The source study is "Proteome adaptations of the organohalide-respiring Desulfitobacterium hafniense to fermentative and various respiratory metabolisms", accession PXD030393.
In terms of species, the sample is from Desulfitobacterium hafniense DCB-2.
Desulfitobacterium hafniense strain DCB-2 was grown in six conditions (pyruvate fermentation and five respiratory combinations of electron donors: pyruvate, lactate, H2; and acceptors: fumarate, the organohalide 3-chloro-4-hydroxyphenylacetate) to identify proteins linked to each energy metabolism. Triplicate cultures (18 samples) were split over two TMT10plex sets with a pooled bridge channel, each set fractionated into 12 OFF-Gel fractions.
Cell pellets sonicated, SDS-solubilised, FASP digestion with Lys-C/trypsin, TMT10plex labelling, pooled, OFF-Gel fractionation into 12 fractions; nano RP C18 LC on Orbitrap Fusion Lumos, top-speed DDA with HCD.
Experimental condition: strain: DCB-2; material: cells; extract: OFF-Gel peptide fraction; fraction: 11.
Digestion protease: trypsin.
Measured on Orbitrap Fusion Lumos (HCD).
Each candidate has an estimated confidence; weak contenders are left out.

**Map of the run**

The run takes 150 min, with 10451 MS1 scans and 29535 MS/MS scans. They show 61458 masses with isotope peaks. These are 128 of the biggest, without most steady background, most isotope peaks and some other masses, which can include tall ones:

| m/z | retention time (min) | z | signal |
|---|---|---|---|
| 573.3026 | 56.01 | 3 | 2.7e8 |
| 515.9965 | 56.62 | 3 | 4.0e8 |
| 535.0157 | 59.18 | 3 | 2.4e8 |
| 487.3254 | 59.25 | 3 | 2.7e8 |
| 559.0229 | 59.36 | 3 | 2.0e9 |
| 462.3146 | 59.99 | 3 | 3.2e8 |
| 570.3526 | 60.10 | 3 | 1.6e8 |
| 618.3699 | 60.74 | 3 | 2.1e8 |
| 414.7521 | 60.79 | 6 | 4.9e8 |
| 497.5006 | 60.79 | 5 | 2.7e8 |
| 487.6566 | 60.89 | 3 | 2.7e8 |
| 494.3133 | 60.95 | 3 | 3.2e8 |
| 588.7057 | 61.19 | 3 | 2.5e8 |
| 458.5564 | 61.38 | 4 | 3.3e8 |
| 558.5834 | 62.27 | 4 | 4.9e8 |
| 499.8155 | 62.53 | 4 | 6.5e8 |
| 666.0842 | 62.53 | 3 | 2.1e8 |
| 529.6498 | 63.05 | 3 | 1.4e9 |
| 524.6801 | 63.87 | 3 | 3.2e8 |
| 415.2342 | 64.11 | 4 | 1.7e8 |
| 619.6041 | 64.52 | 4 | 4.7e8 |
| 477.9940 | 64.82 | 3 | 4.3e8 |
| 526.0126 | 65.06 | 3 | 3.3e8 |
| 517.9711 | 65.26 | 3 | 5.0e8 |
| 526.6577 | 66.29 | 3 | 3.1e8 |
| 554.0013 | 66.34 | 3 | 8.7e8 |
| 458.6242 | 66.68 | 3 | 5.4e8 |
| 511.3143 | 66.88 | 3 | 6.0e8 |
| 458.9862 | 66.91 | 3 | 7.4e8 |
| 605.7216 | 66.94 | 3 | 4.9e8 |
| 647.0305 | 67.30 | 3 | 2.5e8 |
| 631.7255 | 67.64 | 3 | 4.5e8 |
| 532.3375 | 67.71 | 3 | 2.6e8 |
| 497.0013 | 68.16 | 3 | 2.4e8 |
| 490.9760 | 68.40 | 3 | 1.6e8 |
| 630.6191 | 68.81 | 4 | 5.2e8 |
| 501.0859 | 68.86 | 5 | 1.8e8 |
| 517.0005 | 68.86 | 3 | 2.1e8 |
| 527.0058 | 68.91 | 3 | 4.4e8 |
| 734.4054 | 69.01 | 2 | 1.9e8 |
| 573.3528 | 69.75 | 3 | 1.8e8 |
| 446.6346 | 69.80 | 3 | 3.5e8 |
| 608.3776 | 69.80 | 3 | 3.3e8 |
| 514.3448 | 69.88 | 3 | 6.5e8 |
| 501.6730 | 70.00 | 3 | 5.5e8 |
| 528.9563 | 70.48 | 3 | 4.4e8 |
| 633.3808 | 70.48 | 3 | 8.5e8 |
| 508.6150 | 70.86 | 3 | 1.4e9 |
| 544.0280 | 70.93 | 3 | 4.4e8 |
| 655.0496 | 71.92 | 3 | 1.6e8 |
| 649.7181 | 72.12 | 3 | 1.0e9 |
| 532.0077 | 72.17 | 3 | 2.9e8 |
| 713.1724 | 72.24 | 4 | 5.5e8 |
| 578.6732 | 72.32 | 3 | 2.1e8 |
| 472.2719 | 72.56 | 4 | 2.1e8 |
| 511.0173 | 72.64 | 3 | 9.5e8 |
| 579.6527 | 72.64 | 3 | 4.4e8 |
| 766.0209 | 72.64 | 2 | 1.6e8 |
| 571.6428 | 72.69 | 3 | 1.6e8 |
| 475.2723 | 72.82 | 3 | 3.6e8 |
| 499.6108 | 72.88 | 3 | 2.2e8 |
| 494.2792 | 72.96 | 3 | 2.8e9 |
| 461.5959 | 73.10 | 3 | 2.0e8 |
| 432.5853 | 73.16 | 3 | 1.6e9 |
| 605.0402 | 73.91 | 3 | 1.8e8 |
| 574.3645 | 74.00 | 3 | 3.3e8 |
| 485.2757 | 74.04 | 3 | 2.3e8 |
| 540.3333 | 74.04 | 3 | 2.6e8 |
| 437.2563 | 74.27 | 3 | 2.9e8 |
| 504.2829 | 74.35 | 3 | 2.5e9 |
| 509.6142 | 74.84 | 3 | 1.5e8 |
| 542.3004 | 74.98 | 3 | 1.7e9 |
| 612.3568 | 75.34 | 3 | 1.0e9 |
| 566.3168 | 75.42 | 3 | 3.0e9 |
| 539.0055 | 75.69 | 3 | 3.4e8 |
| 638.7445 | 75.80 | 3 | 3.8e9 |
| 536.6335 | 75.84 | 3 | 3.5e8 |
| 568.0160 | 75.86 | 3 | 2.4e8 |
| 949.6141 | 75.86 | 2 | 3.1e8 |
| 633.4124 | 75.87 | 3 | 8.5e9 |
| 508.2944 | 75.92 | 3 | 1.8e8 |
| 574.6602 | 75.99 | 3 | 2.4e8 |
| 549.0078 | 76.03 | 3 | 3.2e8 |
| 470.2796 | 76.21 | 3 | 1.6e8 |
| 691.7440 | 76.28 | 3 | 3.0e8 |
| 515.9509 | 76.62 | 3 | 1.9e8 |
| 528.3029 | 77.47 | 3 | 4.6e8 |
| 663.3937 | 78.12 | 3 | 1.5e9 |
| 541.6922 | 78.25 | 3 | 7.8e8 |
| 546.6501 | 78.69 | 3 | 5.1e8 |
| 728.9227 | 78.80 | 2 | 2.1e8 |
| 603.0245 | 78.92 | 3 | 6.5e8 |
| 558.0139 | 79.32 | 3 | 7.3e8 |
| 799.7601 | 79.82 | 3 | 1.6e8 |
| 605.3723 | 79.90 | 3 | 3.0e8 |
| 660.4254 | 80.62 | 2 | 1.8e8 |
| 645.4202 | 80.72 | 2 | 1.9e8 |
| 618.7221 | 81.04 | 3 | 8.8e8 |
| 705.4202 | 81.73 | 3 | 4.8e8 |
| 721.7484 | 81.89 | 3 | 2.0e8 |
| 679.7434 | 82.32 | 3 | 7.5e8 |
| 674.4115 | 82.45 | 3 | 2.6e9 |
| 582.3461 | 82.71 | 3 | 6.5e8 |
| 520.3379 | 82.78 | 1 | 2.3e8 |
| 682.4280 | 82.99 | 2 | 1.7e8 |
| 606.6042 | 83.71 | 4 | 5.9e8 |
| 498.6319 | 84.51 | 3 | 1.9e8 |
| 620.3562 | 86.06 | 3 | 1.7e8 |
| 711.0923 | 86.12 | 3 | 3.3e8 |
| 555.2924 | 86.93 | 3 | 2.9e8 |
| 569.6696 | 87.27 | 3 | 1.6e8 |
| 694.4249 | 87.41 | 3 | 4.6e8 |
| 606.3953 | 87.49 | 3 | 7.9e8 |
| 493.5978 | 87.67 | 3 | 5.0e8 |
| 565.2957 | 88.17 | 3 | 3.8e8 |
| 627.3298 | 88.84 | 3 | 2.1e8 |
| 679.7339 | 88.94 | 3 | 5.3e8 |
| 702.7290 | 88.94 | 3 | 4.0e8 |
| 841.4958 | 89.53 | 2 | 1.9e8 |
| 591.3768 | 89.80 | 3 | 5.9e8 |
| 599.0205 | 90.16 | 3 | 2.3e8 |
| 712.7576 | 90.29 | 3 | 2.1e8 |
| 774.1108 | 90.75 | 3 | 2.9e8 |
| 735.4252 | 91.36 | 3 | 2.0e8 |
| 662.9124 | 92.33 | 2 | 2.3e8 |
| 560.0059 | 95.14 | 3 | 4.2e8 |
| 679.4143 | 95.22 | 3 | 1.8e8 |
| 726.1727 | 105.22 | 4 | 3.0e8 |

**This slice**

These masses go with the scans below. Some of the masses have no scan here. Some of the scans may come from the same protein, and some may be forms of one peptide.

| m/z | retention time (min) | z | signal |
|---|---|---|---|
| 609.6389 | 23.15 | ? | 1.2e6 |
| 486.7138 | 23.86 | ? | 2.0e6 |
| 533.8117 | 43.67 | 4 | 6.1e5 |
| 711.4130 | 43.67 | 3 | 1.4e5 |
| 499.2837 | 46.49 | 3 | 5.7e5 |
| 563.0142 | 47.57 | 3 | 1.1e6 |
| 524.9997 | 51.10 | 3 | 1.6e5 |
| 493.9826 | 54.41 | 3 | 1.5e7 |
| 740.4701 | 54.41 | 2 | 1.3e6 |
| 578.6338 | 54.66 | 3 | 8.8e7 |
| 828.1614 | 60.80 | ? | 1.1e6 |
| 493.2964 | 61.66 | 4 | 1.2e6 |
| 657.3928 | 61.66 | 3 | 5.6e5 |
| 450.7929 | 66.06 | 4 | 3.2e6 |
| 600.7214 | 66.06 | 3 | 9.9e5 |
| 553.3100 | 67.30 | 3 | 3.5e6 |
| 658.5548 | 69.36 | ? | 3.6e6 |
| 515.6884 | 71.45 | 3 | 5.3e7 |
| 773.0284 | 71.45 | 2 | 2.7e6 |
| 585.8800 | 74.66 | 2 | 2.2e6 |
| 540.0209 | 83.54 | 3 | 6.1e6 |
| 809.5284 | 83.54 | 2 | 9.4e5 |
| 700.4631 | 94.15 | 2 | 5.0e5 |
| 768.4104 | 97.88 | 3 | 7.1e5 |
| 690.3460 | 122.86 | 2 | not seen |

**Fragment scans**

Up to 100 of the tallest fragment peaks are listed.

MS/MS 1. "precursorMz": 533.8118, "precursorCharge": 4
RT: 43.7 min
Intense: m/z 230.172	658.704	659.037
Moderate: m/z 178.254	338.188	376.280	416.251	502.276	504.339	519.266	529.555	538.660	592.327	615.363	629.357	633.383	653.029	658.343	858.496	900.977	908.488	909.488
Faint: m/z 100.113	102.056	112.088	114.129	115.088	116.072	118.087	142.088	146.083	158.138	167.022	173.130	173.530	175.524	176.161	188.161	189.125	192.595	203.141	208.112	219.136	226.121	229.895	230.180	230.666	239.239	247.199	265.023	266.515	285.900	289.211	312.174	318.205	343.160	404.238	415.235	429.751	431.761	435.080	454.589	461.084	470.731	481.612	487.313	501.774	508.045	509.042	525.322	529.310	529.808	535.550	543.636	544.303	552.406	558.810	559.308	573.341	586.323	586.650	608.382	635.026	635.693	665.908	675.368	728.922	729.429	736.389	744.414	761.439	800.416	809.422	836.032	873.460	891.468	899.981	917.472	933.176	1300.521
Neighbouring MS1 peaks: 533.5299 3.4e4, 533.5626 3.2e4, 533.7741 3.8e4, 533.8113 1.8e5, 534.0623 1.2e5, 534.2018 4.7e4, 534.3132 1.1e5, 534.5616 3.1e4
Matched peaks:
- 376.280: y1 +K(+229.16)
- 504.339: y2 +Q
- 633.383: y3 +E
- 761.439: y4 +Q
- 858.496: y5 +P
- 429.751: y5++
- 608.382: y6++ +K(+229.16)
- 729.429: y8++ +QN
- 538.660: y9+++ +R
- 404.238: b2 +(+229.16)-SS
- 519.266: b3 +D
- 675.368: b4 +R
- 338.188: b4++
- 917.472: b6 +QN
- 543.636: b10+++
- 586.323: b11+++ +Q
- 487.313: y2-NH3
- 744.414: y4-NH3
- 658.343: b4-NH3
- 629.357: b7-NH3++
- 289.211: a1
- 529.310: prec-H2O++++
- 529.555: prec-NH3++++
- 102.056: imm(E)
- 112.088: imm(R-NH3)
- 230.172: cleaved tag
- 529.808: prec-NH3++++ isotope
ID: (+229.16)-SSDRQNK(+229.16)PQEQK(+229.16)
Match confidence: 99%

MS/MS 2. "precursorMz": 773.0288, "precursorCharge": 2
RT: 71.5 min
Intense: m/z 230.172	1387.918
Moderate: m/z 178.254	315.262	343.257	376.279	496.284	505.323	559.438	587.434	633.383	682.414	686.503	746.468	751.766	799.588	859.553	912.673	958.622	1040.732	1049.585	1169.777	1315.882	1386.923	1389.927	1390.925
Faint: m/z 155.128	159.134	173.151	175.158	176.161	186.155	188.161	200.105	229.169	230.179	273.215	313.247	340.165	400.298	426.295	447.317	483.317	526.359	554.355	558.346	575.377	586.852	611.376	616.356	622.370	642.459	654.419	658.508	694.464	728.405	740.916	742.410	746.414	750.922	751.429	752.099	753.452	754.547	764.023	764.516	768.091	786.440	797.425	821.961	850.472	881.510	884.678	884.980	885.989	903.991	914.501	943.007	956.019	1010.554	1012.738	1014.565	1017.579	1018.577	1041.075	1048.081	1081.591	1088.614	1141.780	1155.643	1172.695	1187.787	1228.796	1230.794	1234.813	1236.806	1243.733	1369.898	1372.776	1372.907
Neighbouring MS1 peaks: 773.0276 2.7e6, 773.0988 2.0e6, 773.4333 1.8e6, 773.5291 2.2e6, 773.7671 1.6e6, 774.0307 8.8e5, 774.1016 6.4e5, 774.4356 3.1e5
Matched peaks:
- 376.279: y1 +K(+229.16)
- 505.323: y2 +E
- 633.383: y3 +Q
- 746.468: y4 +I
- 859.553: y5 +L
- 958.622: y6 +V
- 587.434: b1 +(+229.16)-K(+229.16)
- 686.503: b2 +V
- 799.588: b3 +L
- 912.673: b4 +I
- 1040.732: b5 +Q
- 1169.777: b6 +E
- 616.356: y3-NH3
- 559.438: a1
- 658.508: a2
- 884.678: a4
- 1012.738: a5
- 1141.780: a6
- 764.023: prec-H2O++
- 764.516: prec-NH3++
- 230.172: cleaved tag
ID: (+229.16)-K(+229.16)VLIQEK(+229.16)
Match confidence: 98%

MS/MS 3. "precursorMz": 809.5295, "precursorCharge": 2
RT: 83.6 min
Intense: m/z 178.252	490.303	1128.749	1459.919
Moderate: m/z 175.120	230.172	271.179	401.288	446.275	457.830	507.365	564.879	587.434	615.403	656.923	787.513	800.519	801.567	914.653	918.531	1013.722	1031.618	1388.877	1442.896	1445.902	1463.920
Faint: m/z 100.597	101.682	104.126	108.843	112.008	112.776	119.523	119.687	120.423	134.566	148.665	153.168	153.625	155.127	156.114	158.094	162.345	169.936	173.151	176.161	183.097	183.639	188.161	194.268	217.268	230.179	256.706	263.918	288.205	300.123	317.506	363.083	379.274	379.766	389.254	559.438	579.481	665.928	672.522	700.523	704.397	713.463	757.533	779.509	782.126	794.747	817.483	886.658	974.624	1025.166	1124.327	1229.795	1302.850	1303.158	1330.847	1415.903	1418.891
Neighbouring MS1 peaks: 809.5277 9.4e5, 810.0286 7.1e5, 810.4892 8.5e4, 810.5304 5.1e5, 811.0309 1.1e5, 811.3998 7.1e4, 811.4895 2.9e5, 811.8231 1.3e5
Matched peaks:
- 175.120: y1 +R
- 288.205: y2 +L
- 389.254: y3 +T
- 490.303: y4 +T
- 704.397: y6 +VD
- 817.483: y7 +I
- 918.531: y8 +T
- 1031.618: y9 +L
- 587.434: b1 +(+229.16)-K(+229.16)
- 700.523: b2 +L
- 801.567: b3 +T
- 914.653: b4 +I
- 1013.722: b5 +V
- 507.365: b5++
- 1128.749: b6 +D
- 564.879: b6++
- 1229.795: b7 +T
- 615.403: b7++
- 1330.847: b8 +T
- 665.928: b8++
- 158.094: y1-NH3
- 271.179: y2-NH3
- 656.923: b8-H2O++
- 713.463: b9-H2O++
- 559.438: a1
- 672.522: a2
- 886.658: a4
- 1302.850: a8
- 800.519: prec-H2O++
- 230.172: cleaved tag
ID: (+229.16)-K(+229.16)LTIVDTTLR
Match confidence: 99%

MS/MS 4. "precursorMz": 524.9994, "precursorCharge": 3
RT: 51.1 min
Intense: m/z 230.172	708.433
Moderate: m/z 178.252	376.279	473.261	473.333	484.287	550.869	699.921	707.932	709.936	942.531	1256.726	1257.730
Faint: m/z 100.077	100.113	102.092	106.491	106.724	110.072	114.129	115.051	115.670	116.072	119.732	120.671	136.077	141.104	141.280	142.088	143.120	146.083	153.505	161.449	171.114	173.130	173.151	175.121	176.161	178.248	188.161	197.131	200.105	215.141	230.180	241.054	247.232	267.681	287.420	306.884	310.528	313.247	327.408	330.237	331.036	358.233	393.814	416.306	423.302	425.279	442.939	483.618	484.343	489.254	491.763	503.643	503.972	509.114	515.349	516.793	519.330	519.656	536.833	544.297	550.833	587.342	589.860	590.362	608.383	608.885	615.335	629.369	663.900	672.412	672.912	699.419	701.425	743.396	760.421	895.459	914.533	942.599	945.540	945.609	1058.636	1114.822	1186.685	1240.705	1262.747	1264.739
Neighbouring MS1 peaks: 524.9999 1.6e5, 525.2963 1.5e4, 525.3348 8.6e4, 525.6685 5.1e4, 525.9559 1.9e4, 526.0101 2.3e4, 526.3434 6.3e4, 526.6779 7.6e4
Matched peaks:
- 376.279: y1 +K(+229.16)
- 473.333: y2 +P
- 515.349: y5++ +AQK(+229.16)
- 550.869: y6++ +A
- 608.383: y7++ +D
- 358.233: b1 +(+229.16)-Q
- 473.261: b2 +D
- 544.297: b3 +A
- 615.335: b4 +A
- 743.396: b5 +Q
- 550.833: b6++ +K(+229.16)
- 330.237: a1
- 587.342: a4
- 230.172: cleaved tag
ID: (+229.16)-QDAAQK(+229.16)PK(+229.16)
Match confidence: 95%

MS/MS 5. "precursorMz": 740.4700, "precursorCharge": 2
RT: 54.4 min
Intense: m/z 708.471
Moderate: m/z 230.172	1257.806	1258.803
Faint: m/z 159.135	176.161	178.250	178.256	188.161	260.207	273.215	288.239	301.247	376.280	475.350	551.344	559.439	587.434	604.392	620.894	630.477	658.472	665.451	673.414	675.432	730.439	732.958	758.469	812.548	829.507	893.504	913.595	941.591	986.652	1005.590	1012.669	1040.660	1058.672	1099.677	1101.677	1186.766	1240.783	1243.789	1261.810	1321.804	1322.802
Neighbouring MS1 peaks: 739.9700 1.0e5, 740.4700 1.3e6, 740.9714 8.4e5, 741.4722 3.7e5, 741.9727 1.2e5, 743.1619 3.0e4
Matched peaks:
- 376.280: y1 +K(+229.16)
- 475.350: y2 +V
- 604.392: y3 +E
- 675.432: y4 +A
- 893.504: y6 +AM(+15.99)
- 587.434: b1 +(+229.16)-K(+229.16)
- 658.472: b2 +A
- 1005.590: b5 +M(+15.99)AE
- 758.469: y5-CH4SO
- 829.507: y6-CH4SO
- 812.548: b4-CH4SO
- 941.591: b5-CH4SO
- 1040.660: b6-CH4SO
- 559.439: a1
- 630.477: a2
- 708.471: prec-CH4SO++
- 230.172: cleaved tag
ID: (+229.16)-K(+229.16)AM(+15.99)AEVK(+229.16)
Match confidence: 90%

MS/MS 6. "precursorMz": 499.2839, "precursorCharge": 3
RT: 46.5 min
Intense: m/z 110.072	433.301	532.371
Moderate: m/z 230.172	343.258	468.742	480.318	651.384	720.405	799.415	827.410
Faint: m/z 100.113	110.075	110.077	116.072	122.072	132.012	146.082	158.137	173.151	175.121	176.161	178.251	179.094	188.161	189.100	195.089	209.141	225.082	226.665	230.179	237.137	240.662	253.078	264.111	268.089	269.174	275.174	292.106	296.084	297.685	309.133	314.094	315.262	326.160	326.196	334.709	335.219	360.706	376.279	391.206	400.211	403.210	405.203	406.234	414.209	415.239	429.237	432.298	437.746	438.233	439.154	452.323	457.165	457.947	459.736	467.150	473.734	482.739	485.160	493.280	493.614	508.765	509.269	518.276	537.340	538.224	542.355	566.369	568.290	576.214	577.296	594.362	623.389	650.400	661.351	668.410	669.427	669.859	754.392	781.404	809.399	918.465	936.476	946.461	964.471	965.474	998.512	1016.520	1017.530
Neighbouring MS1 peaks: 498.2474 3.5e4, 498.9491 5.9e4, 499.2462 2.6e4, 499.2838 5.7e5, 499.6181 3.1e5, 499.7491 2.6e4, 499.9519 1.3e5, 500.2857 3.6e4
Matched peaks: none made
ID: unassigned

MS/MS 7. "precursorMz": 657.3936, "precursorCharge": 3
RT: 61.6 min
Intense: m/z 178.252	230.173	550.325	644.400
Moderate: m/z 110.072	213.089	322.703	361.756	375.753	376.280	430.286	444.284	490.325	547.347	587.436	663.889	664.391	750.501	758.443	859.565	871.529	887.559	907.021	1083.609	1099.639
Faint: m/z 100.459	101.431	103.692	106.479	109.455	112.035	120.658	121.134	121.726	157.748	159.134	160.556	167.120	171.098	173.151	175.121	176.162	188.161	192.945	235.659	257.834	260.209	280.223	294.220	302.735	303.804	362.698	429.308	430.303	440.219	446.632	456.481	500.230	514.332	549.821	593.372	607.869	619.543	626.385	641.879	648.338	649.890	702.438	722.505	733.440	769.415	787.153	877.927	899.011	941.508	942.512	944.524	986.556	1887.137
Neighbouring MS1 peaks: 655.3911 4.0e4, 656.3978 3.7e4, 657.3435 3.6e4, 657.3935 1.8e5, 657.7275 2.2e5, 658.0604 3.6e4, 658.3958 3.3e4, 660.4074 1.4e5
Matched peaks:
- 376.280: y1 +K(+229.16)
- 490.325: y2 +N
- 547.347: y3 +G
- 644.400: y4 +P
- 322.703: y4++
- 758.443: y5 +N
- 871.529: y6 +I
- 986.556: y7 +D
- 1083.609: y8 +P
- 587.436: b1 +(+229.16)-K(+229.16)
- 294.220: b1++
- 750.501: b2 +Y
- 375.753: b2++
- 887.559: b3 +H
- 444.284: b3++
- 1099.639: b5 +PD
- 550.325: b5++
- 663.889: b7++ +IN
- 626.385: y4-H2O
- 722.505: a2
- 859.565: a3
- 213.089: internal PD
- 440.219: internal PDIN
- 110.072: imm(H)
- 230.173: cleaved tag
- 664.391: b7++ isotope
ID: (+229.16)-K(+229.16)YHPDINPGNK(+229.16)
Match confidence: 99%

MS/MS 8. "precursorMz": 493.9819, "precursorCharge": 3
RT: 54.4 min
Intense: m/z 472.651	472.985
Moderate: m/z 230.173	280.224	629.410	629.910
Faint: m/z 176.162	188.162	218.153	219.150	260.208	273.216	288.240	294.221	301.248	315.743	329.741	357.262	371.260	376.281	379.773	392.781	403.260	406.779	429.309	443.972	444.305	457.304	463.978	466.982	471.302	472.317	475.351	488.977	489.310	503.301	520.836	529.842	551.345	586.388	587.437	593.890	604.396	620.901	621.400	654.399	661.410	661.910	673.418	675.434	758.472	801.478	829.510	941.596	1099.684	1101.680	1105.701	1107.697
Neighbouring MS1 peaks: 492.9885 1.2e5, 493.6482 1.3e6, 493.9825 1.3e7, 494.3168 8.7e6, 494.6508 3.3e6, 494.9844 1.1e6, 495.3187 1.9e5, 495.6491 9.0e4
The same neutral mass as scan 5, in a different charge state and at about the same time. The peaks in common include scan 5's b1, y1, y2, y3 and y4.
Matched peaks:
- 376.281: y1 +K(+229.16)
- 475.351: y2 +V
- 604.396: y3 +E
- 675.434: y4 +A
- 587.437: b1 +(+229.16)-K(+229.16)
- 294.221: b1++
- 329.741: b2++ +A
- 403.260: b3++ +M(+15.99)
- 503.301: b5++ +AE
- 586.388: y3-H2O
- 758.472: y5-CH4SO
- 829.510: y6-CH4SO
- 941.596: b5-CH4SO
- 472.651: prec-CH4SO+++
- 230.173: cleaved tag
- 472.985: prec-CH4SO+++ isotope
ID: (+229.16)-K(+229.16)AM(+15.99)AEVK(+229.16)
Match confidence: 90%

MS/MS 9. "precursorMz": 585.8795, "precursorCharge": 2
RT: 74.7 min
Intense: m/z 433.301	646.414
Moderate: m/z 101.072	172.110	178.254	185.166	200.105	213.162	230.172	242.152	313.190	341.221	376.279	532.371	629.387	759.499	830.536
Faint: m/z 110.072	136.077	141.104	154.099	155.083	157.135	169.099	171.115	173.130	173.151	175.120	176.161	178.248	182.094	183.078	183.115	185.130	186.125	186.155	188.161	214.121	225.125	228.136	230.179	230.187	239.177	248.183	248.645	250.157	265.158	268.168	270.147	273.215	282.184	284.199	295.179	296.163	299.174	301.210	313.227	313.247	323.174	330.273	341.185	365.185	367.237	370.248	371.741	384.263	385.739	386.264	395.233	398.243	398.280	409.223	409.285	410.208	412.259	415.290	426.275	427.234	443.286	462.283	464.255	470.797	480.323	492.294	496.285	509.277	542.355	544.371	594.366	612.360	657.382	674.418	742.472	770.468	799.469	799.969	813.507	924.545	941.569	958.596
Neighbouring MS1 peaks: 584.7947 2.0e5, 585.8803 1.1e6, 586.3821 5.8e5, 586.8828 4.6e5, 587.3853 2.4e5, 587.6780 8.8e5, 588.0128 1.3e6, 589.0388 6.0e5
Matched peaks:
- 376.279: y1 +K(+229.16)
- 433.301: y2 +G
- 532.371: y3 +V
- 646.414: y4 +N
- 759.499: y5 +L
- 830.536: y6 +A
- 958.596: y7 +Q
- 213.162: b2 +VL
- 341.221: b3 +Q
- 412.259: b4 +A
- 415.290: y2-H2O
- 629.387: y4-NH3
- 742.472: y5-NH3
- 371.741: y5-NH3++
- 813.507: y6-NH3
- 941.569: y7-NH3
- 395.233: b4-NH3
- 185.166: a2
- 313.227: a3
- 384.263: a4
- 157.135: internal AL-CO
- 172.110: internal QA-CO
- 185.130: internal AL
- 186.125: internal NV-CO
- 200.105: internal QA
- 214.121: internal NV
- 228.136: internal LN
- 242.152: internal LQ
- 299.174: internal ALN
- 313.190: internal LQA
- 398.243: internal ALNV
- 426.275: internal LQAL
- 427.234: internal QALN
- 101.072: imm(Q)
- 230.172: cleaved tag
ID: VLQALNVGK(+229.16)
Match confidence: 99%

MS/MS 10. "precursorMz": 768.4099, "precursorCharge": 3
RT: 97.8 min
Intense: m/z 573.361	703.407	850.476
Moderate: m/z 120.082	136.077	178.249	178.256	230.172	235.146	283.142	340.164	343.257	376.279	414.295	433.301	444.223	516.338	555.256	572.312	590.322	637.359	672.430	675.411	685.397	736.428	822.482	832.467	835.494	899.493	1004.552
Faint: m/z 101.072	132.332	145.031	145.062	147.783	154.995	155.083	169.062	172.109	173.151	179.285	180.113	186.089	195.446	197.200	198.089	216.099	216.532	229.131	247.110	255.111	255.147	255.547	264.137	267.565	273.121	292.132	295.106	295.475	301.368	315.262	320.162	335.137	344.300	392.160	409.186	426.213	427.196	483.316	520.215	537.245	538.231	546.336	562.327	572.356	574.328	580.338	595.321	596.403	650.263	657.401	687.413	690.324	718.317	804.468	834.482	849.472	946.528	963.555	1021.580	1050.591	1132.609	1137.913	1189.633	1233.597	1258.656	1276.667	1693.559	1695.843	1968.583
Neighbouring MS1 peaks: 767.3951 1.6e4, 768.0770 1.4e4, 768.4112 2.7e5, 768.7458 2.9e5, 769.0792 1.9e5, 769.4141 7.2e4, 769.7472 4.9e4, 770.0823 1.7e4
Matched peaks: none made
ID: unknown

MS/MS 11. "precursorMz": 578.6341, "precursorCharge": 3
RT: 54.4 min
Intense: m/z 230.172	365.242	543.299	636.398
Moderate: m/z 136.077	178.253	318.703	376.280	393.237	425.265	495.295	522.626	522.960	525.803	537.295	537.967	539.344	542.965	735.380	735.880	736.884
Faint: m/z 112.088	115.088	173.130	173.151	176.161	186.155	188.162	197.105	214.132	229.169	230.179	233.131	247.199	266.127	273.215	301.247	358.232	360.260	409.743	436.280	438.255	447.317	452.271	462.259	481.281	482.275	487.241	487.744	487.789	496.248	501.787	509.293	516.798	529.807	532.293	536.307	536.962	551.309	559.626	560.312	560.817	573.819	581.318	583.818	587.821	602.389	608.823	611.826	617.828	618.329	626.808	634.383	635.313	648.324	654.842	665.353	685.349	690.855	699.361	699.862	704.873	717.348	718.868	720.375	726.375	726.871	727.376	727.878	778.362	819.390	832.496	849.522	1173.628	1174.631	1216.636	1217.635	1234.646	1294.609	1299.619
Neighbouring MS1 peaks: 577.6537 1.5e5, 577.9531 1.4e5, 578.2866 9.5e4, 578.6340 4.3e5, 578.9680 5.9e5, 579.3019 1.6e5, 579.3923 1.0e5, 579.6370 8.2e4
Matched peaks: none made
ID: no peptide assigned

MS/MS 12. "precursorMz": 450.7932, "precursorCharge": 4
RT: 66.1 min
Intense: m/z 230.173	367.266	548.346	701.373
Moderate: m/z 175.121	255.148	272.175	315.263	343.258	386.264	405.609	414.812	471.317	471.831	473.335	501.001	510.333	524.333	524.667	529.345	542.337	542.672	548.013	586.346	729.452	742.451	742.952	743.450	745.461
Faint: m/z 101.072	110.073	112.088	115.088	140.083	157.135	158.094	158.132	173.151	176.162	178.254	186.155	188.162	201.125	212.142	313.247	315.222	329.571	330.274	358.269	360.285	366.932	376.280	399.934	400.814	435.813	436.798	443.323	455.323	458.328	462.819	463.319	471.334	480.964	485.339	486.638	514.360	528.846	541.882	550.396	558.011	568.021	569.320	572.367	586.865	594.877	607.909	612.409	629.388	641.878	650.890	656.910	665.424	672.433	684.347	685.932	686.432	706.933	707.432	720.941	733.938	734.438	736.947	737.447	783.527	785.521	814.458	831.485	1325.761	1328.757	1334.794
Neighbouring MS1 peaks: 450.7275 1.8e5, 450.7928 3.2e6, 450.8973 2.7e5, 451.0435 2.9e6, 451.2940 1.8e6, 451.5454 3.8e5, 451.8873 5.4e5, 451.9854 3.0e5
Matched peaks:
- 175.121: y1 +R
- 272.175: y2 +P
- 315.222: y3++ +K(+229.16)
- 329.571: y4+++ +K(+229.16)
- 550.396: y5++ +I
- 367.266: y5+++
- 607.909: y6++ +D
- 405.609: y6+++
- 665.424: y7++ +D
- 729.452: y8++ +Q
- 486.638: y8+++
- 343.258: b1 +(+229.16)-L
- 471.317: b2 +Q
- 586.346: b3 +D
- 701.373: b4 +D
- 814.458: b5 +I
- 510.333: b7+++ +K(+229.16)K(+229.16)
- 158.094: y1-NH3
- 255.148: y2-NH3
- 612.409: y3-NH3
- 485.339: y4-NH3++
- 541.882: y5-NH3++
- 656.910: y7-NH3++
- 720.941: y8-NH3++
- 569.320: b3-NH3
- 684.347: b4-NH3
- 315.263: a1
- 443.323: a2
- 455.323: internal K(+229.16)P
- 101.072: imm(Q)
- 112.088: imm(R-NH3)
- 230.173: cleaved tag
ID: (+229.16)-LQDDIK(+229.16)K(+229.16)PR
Match confidence: 99%

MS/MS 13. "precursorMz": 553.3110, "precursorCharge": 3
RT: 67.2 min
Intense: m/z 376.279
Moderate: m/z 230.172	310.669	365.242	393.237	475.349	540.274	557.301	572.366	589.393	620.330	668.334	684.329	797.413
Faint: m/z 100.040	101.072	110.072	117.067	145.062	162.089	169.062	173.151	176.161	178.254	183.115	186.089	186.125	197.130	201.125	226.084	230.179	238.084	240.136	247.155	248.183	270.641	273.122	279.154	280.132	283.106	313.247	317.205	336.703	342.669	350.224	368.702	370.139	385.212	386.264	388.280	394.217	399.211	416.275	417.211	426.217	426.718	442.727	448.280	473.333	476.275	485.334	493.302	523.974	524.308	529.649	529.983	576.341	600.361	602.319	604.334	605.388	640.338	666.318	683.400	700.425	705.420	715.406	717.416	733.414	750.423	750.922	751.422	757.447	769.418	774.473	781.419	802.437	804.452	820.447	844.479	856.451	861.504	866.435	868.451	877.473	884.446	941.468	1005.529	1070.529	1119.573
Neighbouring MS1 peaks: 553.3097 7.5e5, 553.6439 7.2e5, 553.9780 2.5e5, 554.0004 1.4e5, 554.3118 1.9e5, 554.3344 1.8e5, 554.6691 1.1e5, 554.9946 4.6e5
Matched peaks:
- 376.279: y1 +K(+229.16)
- 475.349: y2 +V
- 589.393: y3 +N
- 774.473: y5 +GQ
- 861.504: y6 +S
- 393.237: b1 +(+229.16)-Y
- 684.329: b3 +M(+31.99)Q
- 797.413: b4 +L
- 884.446: b5 +S
- 941.468: b6 +G
- 572.366: y3-NH3
- 700.425: y4-NH3
- 757.447: y5-NH3
- 844.479: y6-NH3
- 666.318: b3-H2O
- 866.435: b5-H2O
- 365.242: a1
- 769.418: a4
- 856.451: a5
- 117.067: internal SG-CO
- 145.062: internal SG
- 183.115: internal LS-H2O
- 186.089: internal GQ
- 201.125: internal LS
- 273.122: internal SGQ
- 101.072: imm(Q)
- 230.172: cleaved tag
ID: (+229.16)-YM(+31.99)QLSGQNVK(+229.16)
Match confidence: 85%

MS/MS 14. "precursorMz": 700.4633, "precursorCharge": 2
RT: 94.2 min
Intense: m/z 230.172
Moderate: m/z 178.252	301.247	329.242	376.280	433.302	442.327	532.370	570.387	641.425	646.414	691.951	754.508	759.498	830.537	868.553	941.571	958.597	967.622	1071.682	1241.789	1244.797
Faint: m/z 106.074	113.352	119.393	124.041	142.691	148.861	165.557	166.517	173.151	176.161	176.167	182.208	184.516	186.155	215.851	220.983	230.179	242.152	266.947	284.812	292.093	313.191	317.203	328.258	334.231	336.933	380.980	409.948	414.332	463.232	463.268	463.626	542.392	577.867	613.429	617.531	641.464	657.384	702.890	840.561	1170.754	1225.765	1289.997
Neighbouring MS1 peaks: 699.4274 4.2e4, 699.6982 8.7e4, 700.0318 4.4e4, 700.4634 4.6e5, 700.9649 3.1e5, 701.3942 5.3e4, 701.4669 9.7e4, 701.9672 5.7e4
Against scan 9, this peptide measures about 229.17 Da heavier. Shared peaks include that scan's y1, y2, y3, y4, y5, y6 and y7. Shifted by that mass: that scan's b2 to 442.327, b3 to 570.387, b4 to 641.425.
Matched peaks:
- 376.280: y1 +K(+229.16)
- 433.302: y2 +G
- 532.370: y3 +V
- 646.414: y4 +N
- 759.498: y5 +L
- 830.537: y6 +A
- 958.597: y7 +Q
- 1071.682: y8 +L
- 329.242: b1 +(+229.16)-V
- 442.327: b2 +L
- 570.387: b3 +Q
- 641.425: b4 +A
- 754.508: b5 +L
- 868.553: b6 +N
- 967.622: b7 +V
- 941.571: y7-NH3
- 301.247: a1
- 414.332: a2
- 542.392: a3
- 613.429: a4
- 840.561: a6
- 691.951: prec-NH3++
- 242.152: internal LQ
- 313.191: internal LQA
- 230.172: cleaved tag
ID: (+229.16)-VLQALNVGK(+229.16)
Match confidence: 99%

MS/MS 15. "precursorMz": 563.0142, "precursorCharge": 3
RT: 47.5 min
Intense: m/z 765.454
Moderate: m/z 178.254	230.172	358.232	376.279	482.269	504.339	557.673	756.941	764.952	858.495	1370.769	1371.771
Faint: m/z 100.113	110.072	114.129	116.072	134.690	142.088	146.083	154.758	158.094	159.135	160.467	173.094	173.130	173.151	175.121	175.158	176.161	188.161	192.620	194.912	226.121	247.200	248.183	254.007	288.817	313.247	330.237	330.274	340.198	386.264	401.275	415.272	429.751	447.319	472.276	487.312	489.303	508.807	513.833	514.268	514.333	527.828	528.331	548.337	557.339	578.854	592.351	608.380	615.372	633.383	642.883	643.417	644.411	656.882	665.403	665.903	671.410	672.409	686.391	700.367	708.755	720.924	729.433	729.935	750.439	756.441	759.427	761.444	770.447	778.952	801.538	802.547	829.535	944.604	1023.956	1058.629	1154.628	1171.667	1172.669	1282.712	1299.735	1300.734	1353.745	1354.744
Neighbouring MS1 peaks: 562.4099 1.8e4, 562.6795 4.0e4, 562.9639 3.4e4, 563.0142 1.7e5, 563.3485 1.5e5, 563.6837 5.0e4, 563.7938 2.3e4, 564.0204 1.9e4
Compared with scan 1, the neutral mass is about 445.20 Da lighter. The peaks in common include that scan's y1, y2, y3, y4, y5, y5++ and y6++. Shifted by that mass: that scan's b6 to 472.276 (b2 here).
Matched peaks:
- 376.279: y1 +K(+229.16)
- 504.339: y2 +Q
- 633.383: y3 +E
- 761.444: y4 +Q
- 858.495: y5 +P
- 429.751: y5++
- 608.380: y6++ +K(+229.16)
- 665.403: y7++ +N
- 358.232: b1 +(+229.16)-Q
- 472.276: b2 +N
- 829.535: b3 +K(+229.16)
- 415.272: b3++
- 527.828: b5++ +PQ
- 592.351: b6++ +E
- 487.312: y2-NH3
- 615.372: y3-H2O
- 330.237: a1
- 801.538: a3
- 557.339: prec-NH3+++
- 230.172: cleaved tag
- 528.331: b5++ isotope
- 665.903: y7++ isotope
ID: (+229.16)-QNK(+229.16)PQEQK(+229.16)
Match confidence: 99%

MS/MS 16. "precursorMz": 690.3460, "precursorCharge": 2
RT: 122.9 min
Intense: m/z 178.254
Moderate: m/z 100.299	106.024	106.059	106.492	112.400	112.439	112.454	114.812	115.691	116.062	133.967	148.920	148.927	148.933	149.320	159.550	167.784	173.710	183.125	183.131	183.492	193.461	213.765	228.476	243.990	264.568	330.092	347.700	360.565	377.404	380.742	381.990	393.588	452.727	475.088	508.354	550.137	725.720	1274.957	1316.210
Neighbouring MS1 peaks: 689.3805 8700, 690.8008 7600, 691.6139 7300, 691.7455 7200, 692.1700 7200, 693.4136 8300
Matched peaks: none made
ID: unassigned

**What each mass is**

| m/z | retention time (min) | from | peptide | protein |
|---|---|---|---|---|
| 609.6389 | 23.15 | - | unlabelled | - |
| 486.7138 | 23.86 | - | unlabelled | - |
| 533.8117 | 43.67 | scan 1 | (+229.16)-SSDRQNK(+229.16)PQEQK(+229.16) | Reductive dehalogenase (B8FVZ1) |
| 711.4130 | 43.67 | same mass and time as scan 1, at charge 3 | (+229.16)-SSDRQNK(+229.16)PQEQK(+229.16) | Reductive dehalogenase (B8FVZ1) |
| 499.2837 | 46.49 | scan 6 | unlabelled | - |
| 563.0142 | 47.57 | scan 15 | (+229.16)-QNK(+229.16)PQEQK(+229.16) | Reductive dehalogenase (B8FVZ1) |
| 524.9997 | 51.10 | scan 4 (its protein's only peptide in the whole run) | (+229.16)-QDAAQK(+229.16)PK(+229.16) | Uncharacterized protein (B8FV49) (rests on one peptide) |
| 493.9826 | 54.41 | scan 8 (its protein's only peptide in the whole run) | (+229.16)-K(+229.16)AM(+15.99)AEVK(+229.16) | mcsB (rests on one peptide) |
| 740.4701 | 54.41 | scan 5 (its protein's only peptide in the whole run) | (+229.16)-K(+229.16)AM(+15.99)AEVK(+229.16) | mcsB (rests on one peptide) |
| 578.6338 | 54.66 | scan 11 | unlabelled | - |
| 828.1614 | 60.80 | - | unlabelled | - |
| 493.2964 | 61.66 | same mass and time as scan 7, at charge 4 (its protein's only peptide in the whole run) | (+229.16)-K(+229.16)YHPDINPGNK(+229.16) | Chaperone DnaJ domain protein (B8FUE6) (rests on one peptide) |
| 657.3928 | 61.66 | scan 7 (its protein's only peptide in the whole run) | (+229.16)-K(+229.16)YHPDINPGNK(+229.16) | Chaperone DnaJ domain protein (B8FUE6) (rests on one peptide) |
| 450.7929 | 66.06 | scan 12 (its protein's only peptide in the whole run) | (+229.16)-LQDDIK(+229.16)K(+229.16)PR | Stage 0 sporulation protein A homolog (B8FQ38) (rests on one peptide) |
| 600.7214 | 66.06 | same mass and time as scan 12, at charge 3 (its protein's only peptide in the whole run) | (+229.16)-LQDDIK(+229.16)K(+229.16)PR | Stage 0 sporulation protein A homolog (B8FQ38) (rests on one peptide) |
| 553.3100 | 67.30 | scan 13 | (+229.16)-YM(+31.99)QLSGQNVK(+229.16) | htpG |
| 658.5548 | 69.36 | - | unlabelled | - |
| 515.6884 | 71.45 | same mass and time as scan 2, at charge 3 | (+229.16)-K(+229.16)VLIQEK(+229.16) | htpG |
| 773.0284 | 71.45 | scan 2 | (+229.16)-K(+229.16)VLIQEK(+229.16) | htpG |
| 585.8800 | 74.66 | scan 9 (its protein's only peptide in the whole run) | VLQALNVGK(+229.16) | rplD (rests on one peptide) |
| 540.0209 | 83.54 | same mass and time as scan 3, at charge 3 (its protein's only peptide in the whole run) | (+229.16)-K(+229.16)LTIVDTTLR | Homocitrate synthase (B8FP49) (rests on one peptide) |
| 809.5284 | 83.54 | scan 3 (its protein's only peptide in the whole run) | (+229.16)-K(+229.16)LTIVDTTLR | Homocitrate synthase (B8FP49) (rests on one peptide) |
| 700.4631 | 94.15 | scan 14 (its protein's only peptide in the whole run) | (+229.16)-VLQALNVGK(+229.16) | rplD (rests on one peptide) |
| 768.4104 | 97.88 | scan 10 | unlabelled | - |
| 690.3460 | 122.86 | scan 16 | unlabelled | - |

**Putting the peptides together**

- Scans 1 and 15: 2 peptides of Reductive dehalogenase (Dhaf_0713, B8FVZ1). These scans cover residues 4-15 of its 458 residues.
- Scans 2 and 13: 2 peptides of Chaperone protein HtpG (htpG, Q24VT7). These scans cover residues 48-57 and 291-297 of its 614 residues.